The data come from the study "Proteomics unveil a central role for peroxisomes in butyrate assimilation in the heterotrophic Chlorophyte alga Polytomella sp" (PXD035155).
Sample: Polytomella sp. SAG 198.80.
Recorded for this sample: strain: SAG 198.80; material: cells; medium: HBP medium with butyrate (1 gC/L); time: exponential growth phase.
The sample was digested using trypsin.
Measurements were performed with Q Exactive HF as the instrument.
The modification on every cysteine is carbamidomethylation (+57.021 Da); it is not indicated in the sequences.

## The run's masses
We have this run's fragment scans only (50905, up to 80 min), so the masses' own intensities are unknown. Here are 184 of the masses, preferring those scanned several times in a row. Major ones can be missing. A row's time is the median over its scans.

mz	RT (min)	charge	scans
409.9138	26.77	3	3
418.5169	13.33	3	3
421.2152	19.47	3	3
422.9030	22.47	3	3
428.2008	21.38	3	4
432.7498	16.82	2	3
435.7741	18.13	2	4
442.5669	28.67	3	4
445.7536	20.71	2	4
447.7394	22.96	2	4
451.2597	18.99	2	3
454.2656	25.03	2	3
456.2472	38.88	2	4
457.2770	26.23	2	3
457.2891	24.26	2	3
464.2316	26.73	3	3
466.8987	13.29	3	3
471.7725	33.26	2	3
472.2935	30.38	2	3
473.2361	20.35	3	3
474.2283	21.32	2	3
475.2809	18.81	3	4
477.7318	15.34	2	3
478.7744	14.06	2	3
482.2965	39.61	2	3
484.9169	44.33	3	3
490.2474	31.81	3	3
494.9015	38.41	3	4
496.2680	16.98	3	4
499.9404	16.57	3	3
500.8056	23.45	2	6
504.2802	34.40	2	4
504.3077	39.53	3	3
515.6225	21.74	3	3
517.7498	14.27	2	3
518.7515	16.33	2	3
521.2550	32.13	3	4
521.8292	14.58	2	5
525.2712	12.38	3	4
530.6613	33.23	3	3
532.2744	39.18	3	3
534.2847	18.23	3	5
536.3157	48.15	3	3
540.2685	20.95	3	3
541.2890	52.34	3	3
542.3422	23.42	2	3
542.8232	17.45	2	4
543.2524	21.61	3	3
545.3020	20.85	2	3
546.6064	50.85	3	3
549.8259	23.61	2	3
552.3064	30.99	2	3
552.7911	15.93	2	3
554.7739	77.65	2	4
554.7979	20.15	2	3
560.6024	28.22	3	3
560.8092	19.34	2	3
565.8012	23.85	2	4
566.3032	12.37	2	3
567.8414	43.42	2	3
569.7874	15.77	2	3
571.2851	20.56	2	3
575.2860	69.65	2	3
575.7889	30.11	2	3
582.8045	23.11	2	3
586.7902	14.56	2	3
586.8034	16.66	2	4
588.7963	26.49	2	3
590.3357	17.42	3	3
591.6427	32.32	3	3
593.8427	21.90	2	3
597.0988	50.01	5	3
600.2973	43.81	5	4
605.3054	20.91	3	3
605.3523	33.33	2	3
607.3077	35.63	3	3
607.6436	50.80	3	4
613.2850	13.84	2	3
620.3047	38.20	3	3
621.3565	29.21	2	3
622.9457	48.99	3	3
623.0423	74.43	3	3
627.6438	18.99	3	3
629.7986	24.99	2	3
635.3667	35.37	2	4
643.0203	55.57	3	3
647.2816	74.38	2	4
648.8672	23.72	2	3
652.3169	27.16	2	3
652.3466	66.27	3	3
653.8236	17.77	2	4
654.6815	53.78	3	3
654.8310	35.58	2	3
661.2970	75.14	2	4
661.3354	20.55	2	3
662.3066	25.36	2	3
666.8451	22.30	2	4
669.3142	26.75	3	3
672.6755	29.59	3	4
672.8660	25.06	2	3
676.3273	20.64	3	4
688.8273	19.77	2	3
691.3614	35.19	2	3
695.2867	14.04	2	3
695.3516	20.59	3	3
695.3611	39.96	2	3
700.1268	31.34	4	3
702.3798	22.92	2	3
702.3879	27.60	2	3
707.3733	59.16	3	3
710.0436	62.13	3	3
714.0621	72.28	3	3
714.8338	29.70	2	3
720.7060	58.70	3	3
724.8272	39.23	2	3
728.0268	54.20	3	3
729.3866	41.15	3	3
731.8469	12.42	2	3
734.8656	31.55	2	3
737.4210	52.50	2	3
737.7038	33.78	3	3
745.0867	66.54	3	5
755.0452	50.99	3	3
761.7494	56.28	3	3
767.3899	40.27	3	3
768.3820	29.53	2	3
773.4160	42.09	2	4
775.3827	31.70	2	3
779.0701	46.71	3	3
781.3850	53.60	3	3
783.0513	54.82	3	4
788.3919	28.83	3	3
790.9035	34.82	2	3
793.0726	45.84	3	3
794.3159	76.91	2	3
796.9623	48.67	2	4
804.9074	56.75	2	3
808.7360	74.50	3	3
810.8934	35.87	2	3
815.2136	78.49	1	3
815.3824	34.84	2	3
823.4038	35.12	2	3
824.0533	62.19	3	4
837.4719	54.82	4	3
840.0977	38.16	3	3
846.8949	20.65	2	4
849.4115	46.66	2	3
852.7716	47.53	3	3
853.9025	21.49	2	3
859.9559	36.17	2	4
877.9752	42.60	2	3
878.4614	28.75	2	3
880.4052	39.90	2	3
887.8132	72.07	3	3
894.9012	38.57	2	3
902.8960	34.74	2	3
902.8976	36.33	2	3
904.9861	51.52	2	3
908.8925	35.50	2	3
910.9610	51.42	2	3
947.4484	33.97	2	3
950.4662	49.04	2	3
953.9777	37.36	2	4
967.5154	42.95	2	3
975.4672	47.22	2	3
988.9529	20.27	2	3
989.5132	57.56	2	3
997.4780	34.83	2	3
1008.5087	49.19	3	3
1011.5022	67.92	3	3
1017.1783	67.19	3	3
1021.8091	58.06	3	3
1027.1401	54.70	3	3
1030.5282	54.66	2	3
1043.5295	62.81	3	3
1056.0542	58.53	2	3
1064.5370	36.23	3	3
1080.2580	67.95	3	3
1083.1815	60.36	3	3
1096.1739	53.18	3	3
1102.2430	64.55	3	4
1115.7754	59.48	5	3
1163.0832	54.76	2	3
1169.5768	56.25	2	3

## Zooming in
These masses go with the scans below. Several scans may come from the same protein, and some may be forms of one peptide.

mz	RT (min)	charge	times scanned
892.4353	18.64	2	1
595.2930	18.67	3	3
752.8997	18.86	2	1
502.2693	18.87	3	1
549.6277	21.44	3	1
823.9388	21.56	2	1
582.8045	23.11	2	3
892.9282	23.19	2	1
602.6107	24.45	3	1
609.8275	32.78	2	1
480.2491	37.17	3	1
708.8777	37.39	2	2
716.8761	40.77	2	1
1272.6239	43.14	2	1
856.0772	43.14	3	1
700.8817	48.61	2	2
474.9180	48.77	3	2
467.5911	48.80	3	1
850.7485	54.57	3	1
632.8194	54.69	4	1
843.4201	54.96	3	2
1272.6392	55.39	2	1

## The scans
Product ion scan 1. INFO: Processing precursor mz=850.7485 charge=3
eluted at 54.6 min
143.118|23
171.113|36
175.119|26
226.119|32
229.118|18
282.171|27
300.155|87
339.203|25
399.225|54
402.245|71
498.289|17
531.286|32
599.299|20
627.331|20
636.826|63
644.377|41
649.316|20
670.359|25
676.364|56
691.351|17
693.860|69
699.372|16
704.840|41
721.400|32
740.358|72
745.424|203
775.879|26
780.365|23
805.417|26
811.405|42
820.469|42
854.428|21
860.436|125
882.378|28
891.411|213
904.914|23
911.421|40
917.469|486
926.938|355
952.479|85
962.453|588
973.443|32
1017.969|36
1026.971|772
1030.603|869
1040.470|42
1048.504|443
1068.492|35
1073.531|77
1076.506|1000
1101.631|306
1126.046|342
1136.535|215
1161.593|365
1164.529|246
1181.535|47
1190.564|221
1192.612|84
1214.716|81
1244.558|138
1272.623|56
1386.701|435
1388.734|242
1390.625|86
What each peak is: nothing assigned
Interpretation: no reliable match

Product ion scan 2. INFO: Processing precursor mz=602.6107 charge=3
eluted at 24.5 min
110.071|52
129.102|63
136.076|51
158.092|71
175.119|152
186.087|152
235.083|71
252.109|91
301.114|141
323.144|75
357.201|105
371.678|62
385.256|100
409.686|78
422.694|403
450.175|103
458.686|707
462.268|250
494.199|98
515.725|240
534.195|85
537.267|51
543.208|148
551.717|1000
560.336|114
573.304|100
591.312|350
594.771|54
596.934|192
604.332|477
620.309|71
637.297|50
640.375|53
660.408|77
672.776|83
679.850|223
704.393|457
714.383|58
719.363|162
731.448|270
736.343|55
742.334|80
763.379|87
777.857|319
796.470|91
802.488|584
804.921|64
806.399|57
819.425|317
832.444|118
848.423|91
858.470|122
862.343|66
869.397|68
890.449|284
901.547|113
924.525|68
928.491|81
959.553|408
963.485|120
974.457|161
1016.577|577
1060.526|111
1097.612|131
What each peak is:
551.717	b10^2
458.686	b8^2
704.393	y6
591.312	y5
777.857	y14^2
819.425	y7
890.449	y8
462.268	y4
596.934	parent-NH3^3
175.119	y1
543.208	b10-NH3^2
450.175	b8-NH3^2
573.304	y5-H2O
494.199	b9^2
252.109	b2
763.379	b7
672.776	b12^2
742.334	y13^2
323.144	b3
158.092	y1-NH3
235.083	b2-NH3
110.071	imm H
Interpretation: NHAVIMPDADIESTVR with a calcium ion in place of two protons (+37.947 Da) (unlocalised)
Reliability: 90%
From: methylmalonate-semialdehyde dehydrogenase (CoA acylating) (PPAR00522_LOCUS416, A0A7S0UIT6, Polytomella parva)

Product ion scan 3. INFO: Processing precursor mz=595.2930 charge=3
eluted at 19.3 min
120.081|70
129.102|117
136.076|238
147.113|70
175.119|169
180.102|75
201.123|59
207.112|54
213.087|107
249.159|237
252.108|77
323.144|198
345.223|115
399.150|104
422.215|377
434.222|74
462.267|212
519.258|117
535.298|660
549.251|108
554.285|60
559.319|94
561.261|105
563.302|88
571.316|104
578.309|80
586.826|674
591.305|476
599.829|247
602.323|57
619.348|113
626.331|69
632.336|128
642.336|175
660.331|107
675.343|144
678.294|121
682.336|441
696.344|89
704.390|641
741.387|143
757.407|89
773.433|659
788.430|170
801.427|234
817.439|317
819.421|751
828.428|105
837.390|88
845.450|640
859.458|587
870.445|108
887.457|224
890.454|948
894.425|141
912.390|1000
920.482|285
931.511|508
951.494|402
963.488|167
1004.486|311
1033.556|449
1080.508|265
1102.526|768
Relative to scan 2, this peptide measures about 21.95 Da lighter. The peaks in common include scan 2's b2, b3, y1, y4, y5, y6, y7 and y8.
What each peak is:
890.454	y8
1102.526	y10
819.421	y7
535.298	b5
704.390	y6
591.305	y5
682.336	b6
422.215	b4
462.267	y4
323.144	b3
175.119	y1
894.425	b8
399.150	internal PDAD
252.108	b2
Interpretation: NHAVIM[+15.9949]PDADIESTVR
Reliability: 99%
From: methylmalonate-semialdehyde dehydrogenase (CoA acylating) (PPAR00522_LOCUS416, A0A7S0UIT6, Polytomella parva)

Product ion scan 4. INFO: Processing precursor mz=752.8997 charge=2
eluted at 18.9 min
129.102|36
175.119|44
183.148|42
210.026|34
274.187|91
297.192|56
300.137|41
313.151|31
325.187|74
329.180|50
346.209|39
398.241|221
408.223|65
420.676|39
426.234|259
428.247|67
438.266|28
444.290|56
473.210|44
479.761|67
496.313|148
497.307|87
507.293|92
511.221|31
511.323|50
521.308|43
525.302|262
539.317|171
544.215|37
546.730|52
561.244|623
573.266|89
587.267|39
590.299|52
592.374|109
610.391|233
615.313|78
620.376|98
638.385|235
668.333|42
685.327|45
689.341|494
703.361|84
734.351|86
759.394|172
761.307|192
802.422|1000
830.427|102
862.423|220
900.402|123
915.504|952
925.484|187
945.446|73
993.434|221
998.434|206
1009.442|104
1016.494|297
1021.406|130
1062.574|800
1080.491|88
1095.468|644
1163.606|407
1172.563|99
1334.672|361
What each peak is:
802.422	y6
915.504	y7
1062.574	y8
561.244	y4
689.341	y5
1334.672	y11
573.266	b6-NH3
703.361	y12^2
590.299	b6
175.119	y1
521.308	b10^2
544.215	y4-NH3
Interpretation: VAGNTFILKPCER
Reliability: 99%
From: methylmalonate-semialdehyde dehydrogenase (CoA acylating) (PPAR00522_LOCUS416, A0A7S0UIT6, Polytomella parva)

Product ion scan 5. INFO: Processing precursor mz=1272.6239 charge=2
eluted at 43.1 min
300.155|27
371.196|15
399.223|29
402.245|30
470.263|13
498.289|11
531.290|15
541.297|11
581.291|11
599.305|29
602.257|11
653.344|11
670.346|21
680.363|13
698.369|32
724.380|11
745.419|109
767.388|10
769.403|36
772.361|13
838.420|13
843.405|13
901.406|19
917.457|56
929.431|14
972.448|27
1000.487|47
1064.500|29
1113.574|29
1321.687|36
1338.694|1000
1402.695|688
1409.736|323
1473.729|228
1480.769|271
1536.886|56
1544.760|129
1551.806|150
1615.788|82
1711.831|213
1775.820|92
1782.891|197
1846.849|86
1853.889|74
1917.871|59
What each peak is:
1338.694	y13-CH4SO
1402.695	y13
1409.736	y14-CH4SO
1480.769	b15
1473.729	y14
1711.831	y17-CH4SO
1551.806	y16-CH4SO
1544.760	y15
745.419	y7
1775.820	y17
1846.849	y18
1615.788	y16
917.457	y9
1000.487	b10
769.403	b8
698.369	b7
402.245	y4
1064.500	y10
399.223	b4
300.155	b3
531.290	y5
929.431	b9
680.363	b7-H2O
843.405	y8-NH3
498.289	b5
Interpretation: GLEVVEAACAAAPQLM[+15.9949]GDTIEGVAR
Reliability: 99%
From: methylmalonate-semialdehyde dehydrogenase (CoA acylating) (PPAR00522_LOCUS416, A0A7S0UIT6, Polytomella parva)

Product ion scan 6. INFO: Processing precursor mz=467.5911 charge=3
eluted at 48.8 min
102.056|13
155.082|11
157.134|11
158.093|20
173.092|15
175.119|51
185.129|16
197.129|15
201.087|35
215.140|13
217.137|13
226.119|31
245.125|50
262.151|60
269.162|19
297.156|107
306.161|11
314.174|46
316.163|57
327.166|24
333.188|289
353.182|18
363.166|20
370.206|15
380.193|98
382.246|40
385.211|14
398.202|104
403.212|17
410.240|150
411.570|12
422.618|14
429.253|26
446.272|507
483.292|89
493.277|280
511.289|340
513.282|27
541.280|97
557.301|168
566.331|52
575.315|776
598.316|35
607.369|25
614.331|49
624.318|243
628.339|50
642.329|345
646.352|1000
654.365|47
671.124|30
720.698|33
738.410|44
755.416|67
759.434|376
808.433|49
What each peak is:
646.352	y6
575.315	y5
446.272	y4
759.434	y7
642.329	b7
511.289	b6
333.188	y3
493.277	b6-H2O
624.318	b7-H2O
557.301	y5-H2O
410.240	internal PGAAL
297.156	internal PGAA
398.202	b5
380.193	b5-H2O
541.280	internal PGAALM
483.292	a6
755.416	b8
262.151	y2
316.163	y3-NH3
175.119	y1
628.339	y6-H2O
245.125	y2-NH3
614.331	a7
808.433	b9-H2O
201.087	internal AE
226.119	internal PGA
429.253	internal ALML
327.166	b4
158.093	y1-NH3
185.129	internal AL
173.092	internal AE-CO
370.206	a5
385.211	internal AELA
102.056	imm E
155.082	internal PG
157.134	internal AL-CO
Interpretation: TPGAALMLAELASR
Reliability: 99%
From: methylmalonate-semialdehyde dehydrogenase (CoA acylating) (PPAR00522_LOCUS416, A0A7S0UIT6, Polytomella parva)

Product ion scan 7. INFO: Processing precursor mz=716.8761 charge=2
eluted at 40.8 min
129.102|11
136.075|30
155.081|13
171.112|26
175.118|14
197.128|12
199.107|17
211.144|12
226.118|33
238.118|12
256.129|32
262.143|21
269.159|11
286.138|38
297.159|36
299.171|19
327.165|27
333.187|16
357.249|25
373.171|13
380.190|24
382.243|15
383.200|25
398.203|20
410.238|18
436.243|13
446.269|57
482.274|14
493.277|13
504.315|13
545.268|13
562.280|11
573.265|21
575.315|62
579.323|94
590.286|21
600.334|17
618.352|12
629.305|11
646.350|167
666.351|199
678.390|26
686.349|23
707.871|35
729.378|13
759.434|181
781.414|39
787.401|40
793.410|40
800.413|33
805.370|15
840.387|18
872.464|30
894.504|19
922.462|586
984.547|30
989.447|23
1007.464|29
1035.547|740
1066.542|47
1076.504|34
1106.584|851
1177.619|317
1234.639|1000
Relative to scan 6, the neutral mass is about 31.99 Da heavier. The peaks in common include that scan's b4, b5, y1, y3, y4, y5, y6 and y7. Moved by the same mass: scan 6's b8 to 787.401.
What each peak is:
1234.639	y12
1106.584	y10
1035.547	y9
922.462	y8
1177.619	y11
666.351	y13^2
759.434	y7
646.350	y6
575.315	y5
446.269	y4
787.401	b8
707.871	parent-H2O^2
226.118	internal PGA
256.129	b3
327.165	b4
171.112	a2
380.190	b5-H2O
573.265	internal PGAALM[+31.9898]
398.203	b5
299.171	a4
410.238	internal PGAAL
199.107	b2
333.187	y3
175.118	y1
155.081	internal PG
493.277	b6-H2O
238.118	b3-H2O
Interpretation: TPGAALM[+31.9898]LAELASR
Reliability: 90%
From: methylmalonate-semialdehyde dehydrogenase (CoA acylating) (PPAR00522_LOCUS416, A0A7S0UIT6, Polytomella parva)

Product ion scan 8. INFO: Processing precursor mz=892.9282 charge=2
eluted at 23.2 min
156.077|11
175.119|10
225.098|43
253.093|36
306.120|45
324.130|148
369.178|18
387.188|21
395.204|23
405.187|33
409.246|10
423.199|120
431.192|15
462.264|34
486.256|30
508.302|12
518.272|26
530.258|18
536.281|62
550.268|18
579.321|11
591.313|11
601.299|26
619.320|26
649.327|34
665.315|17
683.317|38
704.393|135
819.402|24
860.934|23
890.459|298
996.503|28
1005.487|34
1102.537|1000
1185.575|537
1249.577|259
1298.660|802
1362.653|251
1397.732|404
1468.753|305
Compared with scan 3, the neutral mass is about 0.98 Da heavier. The peaks in common include that scan's y1, y4, y5, y6, y8 and y10. Moved by the same mass: that scan's b2 to 253.093, b3 to 324.130, b4 to 423.199, b5 to 536.281, b6 to 683.317.
What each peak is:
1102.537	y10
1298.660	y12-CH4SO
1185.575	y11-CH4SO
1397.732	y13-CH4SO
890.459	y8
1249.577	y11
1362.653	y12
324.130	b3
704.393	y6
423.199	b4
536.281	b5
306.120	b3-H2O
225.098	a2
683.317	b6
253.093	b2
462.264	y4
1005.487	y9
405.187	b4-H2O
518.272	b5-H2O
619.320	b6-CH4SO
860.934	parent-CH4SO^2
395.204	a4
591.313	y5
175.119	y1
Interpretation: N[+0.9840]HAVIM[+15.9949]PDADIESTVR
Reliability: 98%
From: methylmalonate-semialdehyde dehydrogenase (CoA acylating) (PPAR00522_LOCUS416, A0A7S0UIT6, Polytomella parva)

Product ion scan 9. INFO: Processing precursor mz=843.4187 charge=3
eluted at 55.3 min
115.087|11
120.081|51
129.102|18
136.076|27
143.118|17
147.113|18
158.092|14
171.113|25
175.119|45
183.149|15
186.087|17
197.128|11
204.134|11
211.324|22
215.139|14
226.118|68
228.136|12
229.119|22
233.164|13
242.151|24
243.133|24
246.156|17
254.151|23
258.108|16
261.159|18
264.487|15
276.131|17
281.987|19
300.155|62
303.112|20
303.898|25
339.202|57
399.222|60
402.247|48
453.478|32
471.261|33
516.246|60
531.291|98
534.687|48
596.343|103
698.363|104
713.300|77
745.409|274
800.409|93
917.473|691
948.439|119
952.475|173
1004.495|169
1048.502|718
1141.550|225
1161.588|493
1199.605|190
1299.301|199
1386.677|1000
Relative to scan 5, this peptide measures about 16.00 Da lighter. The peaks in common include scan 5's b3, b4, b7, y4, y5, y7 and y9. Shifted by that mass: that scan's y10 to 1048.502, y13 to 1386.677.
What each peak is:
1386.677	y13
1048.502	y10
917.473	y9
1161.588	y11
745.409	y7
698.363	b7
531.291	y5
800.409	y16^2
226.118	internal PQ
300.155	b3
399.222	b4
516.246	y10-NH3^2
339.202	internal PQL
402.247	y4
175.119	y1
171.113	b2
243.133	internal LE
242.151	internal QL
229.119	internal EV
303.112	internal AAC
143.118	a2
246.156	y2
215.139	internal TI
158.092	y1-NH3
228.136	internal GVA
197.128	internal TI-H2O
Interpretation: GLEVVEAACAAAPQLMGDTIEGVAR
Reliability: 99%
From: methylmalonate-semialdehyde dehydrogenase (CoA acylating) (PPAR00522_LOCUS416, A0A7S0UIT6, Polytomella parva)

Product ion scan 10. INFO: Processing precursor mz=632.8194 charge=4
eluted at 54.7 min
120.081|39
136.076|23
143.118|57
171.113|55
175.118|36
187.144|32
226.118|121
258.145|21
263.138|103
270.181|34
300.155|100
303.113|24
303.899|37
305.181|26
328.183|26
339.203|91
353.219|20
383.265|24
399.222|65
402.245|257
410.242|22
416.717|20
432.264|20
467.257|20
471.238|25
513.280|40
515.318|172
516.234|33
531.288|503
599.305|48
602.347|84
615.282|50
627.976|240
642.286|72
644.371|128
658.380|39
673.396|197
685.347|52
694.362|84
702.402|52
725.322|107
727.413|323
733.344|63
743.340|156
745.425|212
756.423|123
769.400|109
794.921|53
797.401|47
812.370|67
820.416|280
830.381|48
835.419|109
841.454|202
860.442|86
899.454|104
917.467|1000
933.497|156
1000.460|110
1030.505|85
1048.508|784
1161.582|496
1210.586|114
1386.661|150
The same neutral mass as scan 9, in a different charge state. The peaks in common include that scan's b4, y1, y4, y5, y7, y9, y10 and y11.
What each peak is:
917.467	y9
1048.508	y10
531.288	y5
1161.582	y11
727.413	y7-H2O
402.245	y4
745.425	y7
644.371	y6
226.118	internal PQ
769.400	b8
899.454	y9-H2O
300.155	b3
339.203	internal PQL
860.442	y8
1030.505	y10-H2O
642.286	internal PQLMGD
399.222	b4
143.118	a2
171.113	b2
685.347	y13-NH3^2
513.280	y5-H2O
175.118	y1
328.183	internal EVV
303.113	internal AAC
410.242	internal APQL
Interpretation: GLEVVEAACAAAPQLMGDTIEGVAR
Reliability: 99%
From: methylmalonate-semialdehyde dehydrogenase (CoA acylating) (PPAR00522_LOCUS416, A0A7S0UIT6, Polytomella parva)

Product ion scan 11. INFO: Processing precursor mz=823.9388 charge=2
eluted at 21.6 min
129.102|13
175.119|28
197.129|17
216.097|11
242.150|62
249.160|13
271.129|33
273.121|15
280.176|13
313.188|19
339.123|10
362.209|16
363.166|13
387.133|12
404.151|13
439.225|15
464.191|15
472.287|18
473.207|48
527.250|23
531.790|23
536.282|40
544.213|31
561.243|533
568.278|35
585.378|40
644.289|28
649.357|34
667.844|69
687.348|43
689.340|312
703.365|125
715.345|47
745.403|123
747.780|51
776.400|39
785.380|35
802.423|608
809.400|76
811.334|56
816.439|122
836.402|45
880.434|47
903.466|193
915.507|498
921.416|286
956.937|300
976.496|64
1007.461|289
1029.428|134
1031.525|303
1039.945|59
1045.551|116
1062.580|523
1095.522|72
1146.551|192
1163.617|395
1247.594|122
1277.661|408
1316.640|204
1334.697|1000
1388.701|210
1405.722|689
Against scan 4, the neutral mass is about 142.08 Da heavier. Shared peaks include scan 4's y1, y4, y5, y6, y7, y8, y11 and y12^2.
What each peak is:
1334.697	y11
1405.722	y12
802.423	y6
561.243	y4
1062.580	y8
915.507	y7
1277.661	y10
1163.617	y9
689.340	y5
1388.701	y12-NH3
703.365	y12^2
1045.551	y8-NH3
667.844	y11^2
242.150	b3
715.345	b8-NH3
568.278	b7-NH3
544.213	y4-NH3
175.119	y1
531.790	y8^2
313.188	b4
362.209	internal TFI
273.121	internal GNT
464.191	y3
363.166	internal NTF
387.133	internal PCE
216.097	internal NT
Interpretation: AAVAGNTFILKPCER
Reliability: 99%
From: methylmalonate-semialdehyde dehydrogenase (CoA acylating) (PPAR00522_LOCUS416, A0A7S0UIT6, Polytomella parva)

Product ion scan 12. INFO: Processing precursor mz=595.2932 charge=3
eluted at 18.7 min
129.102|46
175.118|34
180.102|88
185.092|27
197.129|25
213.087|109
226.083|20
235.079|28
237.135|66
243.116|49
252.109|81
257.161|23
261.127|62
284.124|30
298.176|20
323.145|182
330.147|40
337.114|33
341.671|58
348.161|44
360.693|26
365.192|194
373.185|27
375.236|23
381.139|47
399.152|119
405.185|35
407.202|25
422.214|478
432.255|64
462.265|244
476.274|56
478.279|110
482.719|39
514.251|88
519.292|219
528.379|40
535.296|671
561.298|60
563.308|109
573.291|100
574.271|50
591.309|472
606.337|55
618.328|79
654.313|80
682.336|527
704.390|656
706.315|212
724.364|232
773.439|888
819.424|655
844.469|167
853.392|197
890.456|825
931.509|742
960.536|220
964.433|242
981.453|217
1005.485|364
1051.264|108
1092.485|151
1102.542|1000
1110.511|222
Same precursor as scan 3. Recurring here: scan 3's b6, y1, y4, y5, y6, y7, y8 and y10.
What each peak is:
1102.542	y10
890.456	y8
535.296	b5
704.390	y6
819.424	y7
682.336	b6
422.214	b4
591.309	y5
1005.485	y9
462.265	y4
323.145	b3
399.152	internal PDAD
213.087	internal PD
252.109	b2
261.127	internal IM[+15.9949]
341.671	b6^2
405.185	b4-NH3
175.118	y1
284.124	internal PDA
235.079	b2-NH3
185.092	internal PD-CO
375.236	y3
257.161	y2-NH3
Interpretation: NHAVIM[+15.9949]PDADIESTVR
Reliability: 99%
From: methylmalonate-semialdehyde dehydrogenase (CoA acylating) (PPAR00522_LOCUS416, A0A7S0UIT6, Polytomella parva)
Probably co-isolated: VHQIQNQLAETEQEYEREK/4 at m/z 593.79, with b2 237.135, b3 365.192, y3 432.255, b4 478.279, y4 561.298, b5 606.337, y5 724.364, y8 1110.511

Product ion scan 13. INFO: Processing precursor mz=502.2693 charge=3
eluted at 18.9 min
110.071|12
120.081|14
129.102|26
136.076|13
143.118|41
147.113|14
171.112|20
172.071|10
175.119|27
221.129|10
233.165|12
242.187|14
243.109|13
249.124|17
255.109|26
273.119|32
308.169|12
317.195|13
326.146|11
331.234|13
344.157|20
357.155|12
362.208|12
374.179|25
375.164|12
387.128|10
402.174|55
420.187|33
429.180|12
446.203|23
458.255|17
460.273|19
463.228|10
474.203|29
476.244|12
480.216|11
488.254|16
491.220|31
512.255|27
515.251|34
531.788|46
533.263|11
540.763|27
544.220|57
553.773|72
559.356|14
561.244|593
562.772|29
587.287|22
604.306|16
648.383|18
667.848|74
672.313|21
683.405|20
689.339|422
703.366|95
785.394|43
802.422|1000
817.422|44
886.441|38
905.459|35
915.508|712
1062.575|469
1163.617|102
The same neutral mass as scan 4, at another charge and at about the same time. Recurring here: that scan's y1, y4, y5, y6, y7 and y8.
What each peak is:
802.422	y6
915.508	y7
561.244	y4
1062.575	y8
689.339	y5
1163.617	y9
667.848	y11^2
544.220	y4-NH3
531.788	y8^2
785.394	y6-NH3
143.118	a2
420.187	internal GNTF
273.119	internal GNT
175.119	y1
255.109	internal GNT-H2O
672.313	y5-NH3
171.112	b2
344.157	internal AGNT
249.124	internal TF
458.255	y7^2
120.081	imm F
242.187	internal LK
243.109	internal AGN
362.208	internal TFI
221.129	internal TF-CO
172.071	internal GN
Interpretation: VAGNTFILKPCER
Reliability: 99%
From: methylmalonate-semialdehyde dehydrogenase (CoA acylating) (PPAR00522_LOCUS416, A0A7S0UIT6, Polytomella parva)

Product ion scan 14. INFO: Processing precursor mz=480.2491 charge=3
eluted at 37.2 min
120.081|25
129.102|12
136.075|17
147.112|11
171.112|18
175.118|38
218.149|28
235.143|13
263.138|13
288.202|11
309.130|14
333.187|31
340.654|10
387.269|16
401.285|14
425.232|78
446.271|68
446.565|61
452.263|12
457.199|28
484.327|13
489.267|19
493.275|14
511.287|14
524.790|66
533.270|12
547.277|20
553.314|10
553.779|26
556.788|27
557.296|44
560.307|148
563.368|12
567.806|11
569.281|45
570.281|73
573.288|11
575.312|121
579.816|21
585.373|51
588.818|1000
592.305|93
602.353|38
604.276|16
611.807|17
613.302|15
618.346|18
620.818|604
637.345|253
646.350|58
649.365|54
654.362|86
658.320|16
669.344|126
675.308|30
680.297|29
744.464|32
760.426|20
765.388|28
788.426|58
What each peak is: nothing assigned
Interpretation: no peptide assigned

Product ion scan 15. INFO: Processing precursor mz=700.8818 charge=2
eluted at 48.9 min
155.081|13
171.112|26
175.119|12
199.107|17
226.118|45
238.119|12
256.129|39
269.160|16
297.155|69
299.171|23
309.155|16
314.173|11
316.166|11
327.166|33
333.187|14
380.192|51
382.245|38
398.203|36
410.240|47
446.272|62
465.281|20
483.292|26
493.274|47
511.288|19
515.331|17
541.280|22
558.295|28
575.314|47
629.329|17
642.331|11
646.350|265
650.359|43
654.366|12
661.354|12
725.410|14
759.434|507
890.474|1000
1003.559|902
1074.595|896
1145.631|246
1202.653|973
Same neutral mass as scan 6, in a different charge state and at about the same time. Recurring here: scan 6's b6, b7, y1, y3, y4, y5, y6 and y7.
What each peak is:
890.474	y8
1202.653	y12
1003.559	y9
1074.595	y10
759.434	y7
646.350	y6
1145.631	y11
297.155	internal PGAA
446.272	y4
380.192	b5-H2O
410.240	internal PGAAL
493.274	b6-H2O
575.314	y5
226.118	internal PGA
650.359	y13^2
256.129	b3
398.203	b5
327.166	b4
483.292	a6
171.112	a2
299.171	a4
541.280	internal PGAALM
511.288	b6
629.329	y6-NH3
199.107	b2
309.155	b4-H2O
333.187	y3
155.081	internal PG
238.119	b3-H2O
175.119	y1
642.331	b7
316.166	internal ALM
314.173	internal LAE
Interpretation: TPGAALMLAELASR
Reliability: 99%
From: methylmalonate-semialdehyde dehydrogenase (CoA acylating) (PPAR00522_LOCUS416, A0A7S0UIT6, Polytomella parva)

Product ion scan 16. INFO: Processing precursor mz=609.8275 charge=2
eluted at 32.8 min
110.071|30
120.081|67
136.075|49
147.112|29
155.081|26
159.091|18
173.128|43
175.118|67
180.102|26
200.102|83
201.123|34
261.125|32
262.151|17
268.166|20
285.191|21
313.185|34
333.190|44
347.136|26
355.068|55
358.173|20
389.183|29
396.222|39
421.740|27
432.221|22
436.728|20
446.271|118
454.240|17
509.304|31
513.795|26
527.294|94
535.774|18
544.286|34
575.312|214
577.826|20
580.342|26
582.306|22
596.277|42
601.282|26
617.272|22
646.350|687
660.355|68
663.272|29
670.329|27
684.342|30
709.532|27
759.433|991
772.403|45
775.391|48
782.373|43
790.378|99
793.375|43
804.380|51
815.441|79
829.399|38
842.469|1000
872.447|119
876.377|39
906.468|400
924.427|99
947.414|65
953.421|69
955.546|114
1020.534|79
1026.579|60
Compared with scan 15, this peptide measures about 182.11 Da lighter. Recurring here: scan 15's y1, y3, y4, y5, y6 and y7.
What each peak is:
842.469	y8-CH4SO
759.433	y7
646.350	y6
906.468	y8
575.312	y5
446.271	y4
200.102	b3
175.118	y1
333.190	y3
396.222	b5-CH4SO
313.185	b4
261.125	internal LM[+15.9949]
509.304	b6-CH4SO
580.342	b7-CH4SO
285.191	a4
577.826	parent-CH4SO^2
262.151	y2
Interpretation: GAALM[+15.9949]LAELASR
Reliability: 99%
From: methylmalonate-semialdehyde dehydrogenase (CoA acylating) (PPAR00522_LOCUS416, A0A7S0UIT6, Polytomella parva)

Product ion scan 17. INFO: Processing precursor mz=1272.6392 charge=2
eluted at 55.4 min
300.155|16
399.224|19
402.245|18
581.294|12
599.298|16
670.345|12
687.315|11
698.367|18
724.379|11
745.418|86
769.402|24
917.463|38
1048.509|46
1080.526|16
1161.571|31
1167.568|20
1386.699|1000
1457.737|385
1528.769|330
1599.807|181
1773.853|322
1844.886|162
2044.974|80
Same precursor as scan 5, but 12 min later. The peaks in common include scan 5's b3, b4, b7, b8, y4, y7 and y9.
What each peak is:
745.418	y7
917.463	y9
769.402	b8
399.224	b4
402.245	y4
698.367	b7
300.155	b3
Interpretation: GLEVVEAACAAAPQLM[+15.9949]GDTIEGVAR
Reliability: 85%
From: methylmalonate-semialdehyde dehydrogenase (CoA acylating) (PPAR00522_LOCUS416, A0A7S0UIT6, Polytomella parva)

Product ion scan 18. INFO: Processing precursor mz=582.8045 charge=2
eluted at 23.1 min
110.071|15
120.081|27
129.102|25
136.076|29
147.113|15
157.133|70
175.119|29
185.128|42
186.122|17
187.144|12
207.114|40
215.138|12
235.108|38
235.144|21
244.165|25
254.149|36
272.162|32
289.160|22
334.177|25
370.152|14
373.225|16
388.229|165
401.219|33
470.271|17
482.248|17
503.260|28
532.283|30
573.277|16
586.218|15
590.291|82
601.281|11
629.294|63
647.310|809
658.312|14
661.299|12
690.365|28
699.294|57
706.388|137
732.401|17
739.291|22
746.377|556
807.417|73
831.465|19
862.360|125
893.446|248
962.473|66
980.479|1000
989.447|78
What each peak is:
980.479	y10
647.310	y7
746.377	y8
893.446	y9
388.229	y4
590.291	y6
157.133	a2
962.473	y10-H2O
629.294	y7-H2O
185.128	b2
207.114	internal SF-CO
235.108	internal SF
254.149	b3-H2O
401.219	b4-H2O
272.162	b3
175.119	y1
503.260	y5
120.081	imm F
334.177	internal SFV
244.165	a3
289.160	y3
Interpretation: AISFVGSDVGGR
Reliability: 99%
From: methylmalonate-semialdehyde dehydrogenase (CoA acylating) (PPAR00522_LOCUS416, A0A7S0UIT6, Polytomella parva)

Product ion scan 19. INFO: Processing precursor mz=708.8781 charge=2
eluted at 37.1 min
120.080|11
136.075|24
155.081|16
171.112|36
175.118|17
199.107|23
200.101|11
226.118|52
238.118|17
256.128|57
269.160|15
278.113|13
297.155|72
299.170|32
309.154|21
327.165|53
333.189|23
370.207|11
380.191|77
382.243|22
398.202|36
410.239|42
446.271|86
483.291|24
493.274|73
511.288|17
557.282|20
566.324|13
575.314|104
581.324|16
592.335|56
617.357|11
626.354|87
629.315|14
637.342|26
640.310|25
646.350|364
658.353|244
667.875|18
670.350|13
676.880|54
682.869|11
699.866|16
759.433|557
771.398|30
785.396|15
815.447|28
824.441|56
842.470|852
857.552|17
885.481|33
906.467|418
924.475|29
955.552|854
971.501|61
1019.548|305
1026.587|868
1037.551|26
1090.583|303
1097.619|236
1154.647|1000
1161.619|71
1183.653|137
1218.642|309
Relative to scan 6, the neutral mass is about 15.99 Da heavier. Shared peaks include that scan's b5, b6, y1, y3, y4, y5, y6 and y7. Moved by the same mass: scan 6's b8 to 771.398.
What each peak is:
1154.647	y12-CH4SO
1026.587	y10-CH4SO
955.552	y9-CH4SO
842.470	y8-CH4SO
759.433	y7
906.467	y8
646.350	y6
1218.642	y12
1019.548	y9
1090.583	y10
658.353	y13^2
575.314	y5
626.354	y13-CH4SO^2
446.271	y4
380.191	b5-H2O
493.274	b6-H2O
297.155	internal PGAA
1161.619	y11
256.128	b3
824.441	b9-H2O
676.880	parent-CH4SO^2
327.165	b4
226.118	internal PGA
410.239	internal PGAAL
398.202	b5
171.112	a2
299.170	a4
771.398	b8
640.310	b7-H2O
483.291	a6
199.107	b2
333.189	y3
309.154	b4-H2O
511.288	b6
238.118	b3-H2O
175.118	y1
581.324	y11^2
155.081	internal PG
699.866	parent-H2O^2
629.315	y6-NH3
370.207	a5
200.101	internal GAA
Interpretation: TPGAALM[+15.9949]LAELASR
Reliability: 99%
From: methylmalonate-semialdehyde dehydrogenase (CoA acylating) (PPAR00522_LOCUS416, A0A7S0UIT6, Polytomella parva)

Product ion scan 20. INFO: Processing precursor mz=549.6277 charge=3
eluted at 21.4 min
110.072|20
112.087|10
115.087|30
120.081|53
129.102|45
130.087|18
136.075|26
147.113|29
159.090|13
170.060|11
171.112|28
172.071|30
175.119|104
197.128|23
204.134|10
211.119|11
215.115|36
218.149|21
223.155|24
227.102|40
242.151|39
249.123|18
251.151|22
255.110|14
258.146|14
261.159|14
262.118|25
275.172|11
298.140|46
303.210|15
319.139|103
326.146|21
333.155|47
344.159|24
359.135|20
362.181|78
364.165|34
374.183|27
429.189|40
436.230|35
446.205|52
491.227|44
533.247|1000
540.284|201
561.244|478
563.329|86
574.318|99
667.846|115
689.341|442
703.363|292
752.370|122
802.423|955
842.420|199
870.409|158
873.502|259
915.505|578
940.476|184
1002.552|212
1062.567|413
Same neutral mass as scan 11, at another charge and at about the same time. Shared peaks include that scan's y1, y4, y5, y6, y7, y8, y11^2 and y12^2.
What each peak is:
802.423	y6
915.505	y7
561.244	y4
689.341	y5
1062.567	y8
703.363	y12^2
667.846	y11^2
175.119	y1
120.081	imm F
242.151	b3
172.071	internal GN
115.087	a2
171.112	internal AV
249.123	internal TF
261.159	internal FI
112.087	imm R-NH3
Interpretation: AAVAGNTFILKPCER
Reliability: 99%
From: methylmalonate-semialdehyde dehydrogenase (CoA acylating) (PPAR00522_LOCUS416, A0A7S0UIT6, Polytomella parva)

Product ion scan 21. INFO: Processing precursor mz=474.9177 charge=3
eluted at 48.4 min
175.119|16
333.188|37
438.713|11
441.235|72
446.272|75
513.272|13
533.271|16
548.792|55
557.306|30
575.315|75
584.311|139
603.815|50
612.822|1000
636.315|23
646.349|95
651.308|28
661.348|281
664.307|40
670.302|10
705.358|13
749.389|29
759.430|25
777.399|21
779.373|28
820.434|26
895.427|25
What each peak is: nothing assigned
Interpretation: unassigned

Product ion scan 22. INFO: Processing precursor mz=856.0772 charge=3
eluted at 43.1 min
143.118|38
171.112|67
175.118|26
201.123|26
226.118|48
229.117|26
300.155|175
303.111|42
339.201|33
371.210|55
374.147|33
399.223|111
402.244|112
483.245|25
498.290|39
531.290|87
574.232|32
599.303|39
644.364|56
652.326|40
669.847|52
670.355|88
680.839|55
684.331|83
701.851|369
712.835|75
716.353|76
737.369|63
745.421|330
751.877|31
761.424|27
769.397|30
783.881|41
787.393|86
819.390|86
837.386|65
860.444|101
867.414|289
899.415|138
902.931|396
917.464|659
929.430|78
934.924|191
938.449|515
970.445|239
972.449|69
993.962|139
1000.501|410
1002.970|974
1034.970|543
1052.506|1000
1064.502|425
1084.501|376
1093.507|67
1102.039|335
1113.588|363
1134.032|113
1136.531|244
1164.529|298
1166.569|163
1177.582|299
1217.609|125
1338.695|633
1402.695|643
What each peak is: nothing assigned
Interpretation: no reliable match

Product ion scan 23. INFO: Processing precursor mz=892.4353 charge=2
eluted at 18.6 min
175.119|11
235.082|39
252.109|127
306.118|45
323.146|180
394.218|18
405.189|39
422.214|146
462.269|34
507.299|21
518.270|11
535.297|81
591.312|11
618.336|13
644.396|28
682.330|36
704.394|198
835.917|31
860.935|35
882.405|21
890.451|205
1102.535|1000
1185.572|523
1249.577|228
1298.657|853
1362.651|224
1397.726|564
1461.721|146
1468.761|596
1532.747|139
The same neutral mass as scan 3, in a different charge state. Shared peaks include that scan's b5, b6, y1, y4, y5, y6, y8 and y10.
What each peak is:
1102.535	y10
1298.657	y12-CH4SO
1468.761	y14-CH4SO
1397.726	y13-CH4SO
1185.572	y11-CH4SO
1249.577	y11
1362.651	y12
890.451	y8
704.394	y6
323.146	b3
422.214	b4
1461.721	y13
1532.747	y14
252.109	b2
535.297	b5
306.118	b3-NH3
405.189	b4-NH3
235.082	b2-NH3
682.330	b6
462.269	y4
394.218	a4
618.336	b6-CH4SO
591.312	y5
175.119	y1
518.270	b5-NH3
Interpretation: NHAVIM[+15.9949]PDADIESTVR
Reliability: 99%
From: methylmalonate-semialdehyde dehydrogenase (CoA acylating) (PPAR00522_LOCUS416, A0A7S0UIT6, Polytomella parva)

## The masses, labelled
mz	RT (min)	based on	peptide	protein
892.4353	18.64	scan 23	NHAVIM[+15.9949]PDADIESTVR	methylmalonate-semialdehyde dehydrogenase (CoA acylating) (A0A7S0UIT6)
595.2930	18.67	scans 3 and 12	NHAVIM[+15.9949]PDADIESTVR	methylmalonate-semialdehyde dehydrogenase (CoA acylating) (A0A7S0UIT6)
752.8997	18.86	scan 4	VAGNTFILKPCER	methylmalonate-semialdehyde dehydrogenase (CoA acylating) (A0A7S0UIT6)
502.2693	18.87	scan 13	VAGNTFILKPCER	methylmalonate-semialdehyde dehydrogenase (CoA acylating) (A0A7S0UIT6)
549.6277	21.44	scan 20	AAVAGNTFILKPCER	methylmalonate-semialdehyde dehydrogenase (CoA acylating) (A0A7S0UIT6)
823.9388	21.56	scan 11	AAVAGNTFILKPCER	methylmalonate-semialdehyde dehydrogenase (CoA acylating) (A0A7S0UIT6)
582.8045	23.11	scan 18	AISFVGSDVGGR	methylmalonate-semialdehyde dehydrogenase (CoA acylating) (A0A7S0UIT6)
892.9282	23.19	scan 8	N[+0.9840]HAVIM[+15.9949]PDADIESTVR	methylmalonate-semialdehyde dehydrogenase (CoA acylating) (A0A7S0UIT6)
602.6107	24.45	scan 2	NHAVIMPDADIESTVR plus a calcium ion in place of two protons (+37.947 Da), site not determined	methylmalonate-semialdehyde dehydrogenase (CoA acylating) (A0A7S0UIT6)
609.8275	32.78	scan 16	GAALM[+15.9949]LAELASR	methylmalonate-semialdehyde dehydrogenase (CoA acylating) (A0A7S0UIT6)
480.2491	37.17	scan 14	unassigned	-
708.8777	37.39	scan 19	TPGAALM[+15.9949]LAELASR	methylmalonate-semialdehyde dehydrogenase (CoA acylating) (A0A7S0UIT6)
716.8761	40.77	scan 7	TPGAALM[+31.9898]LAELASR	methylmalonate-semialdehyde dehydrogenase (CoA acylating) (A0A7S0UIT6)
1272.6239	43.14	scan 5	GLEVVEAACAAAPQLM[+15.9949]GDTIEGVAR	methylmalonate-semialdehyde dehydrogenase (CoA acylating) (A0A7S0UIT6)
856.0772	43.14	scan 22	unassigned	-
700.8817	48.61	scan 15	TPGAALMLAELASR	methylmalonate-semialdehyde dehydrogenase (CoA acylating) (A0A7S0UIT6)
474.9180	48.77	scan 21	unassigned	-
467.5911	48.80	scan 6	TPGAALMLAELASR	methylmalonate-semialdehyde dehydrogenase (CoA acylating) (A0A7S0UIT6)
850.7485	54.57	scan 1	unassigned	-
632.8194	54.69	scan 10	GLEVVEAACAAAPQLMGDTIEGVAR	methylmalonate-semialdehyde dehydrogenase (CoA acylating) (A0A7S0UIT6)
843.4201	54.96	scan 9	GLEVVEAACAAAPQLMGDTIEGVAR	methylmalonate-semialdehyde dehydrogenase (CoA acylating) (A0A7S0UIT6)
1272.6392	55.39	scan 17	GLEVVEAACAAAPQLM[+15.9949]GDTIEGVAR	methylmalonate-semialdehyde dehydrogenase (CoA acylating) (A0A7S0UIT6)

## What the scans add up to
- Scans 2, 3, 4, 5, 6, 7, 8, 9, 10, 11, 12, 13, 15, 16, 17, 18, 19, 20 and 23: 7 peptides of methylmalonate-semialdehyde dehydrogenase (CoA acylating) (PPAR00522_LOCUS416, A0A7S0UIT6, Polytomella parva). These scans cover residues 143-167, 201-229, 258-269 and 297-312 of its 574 residues.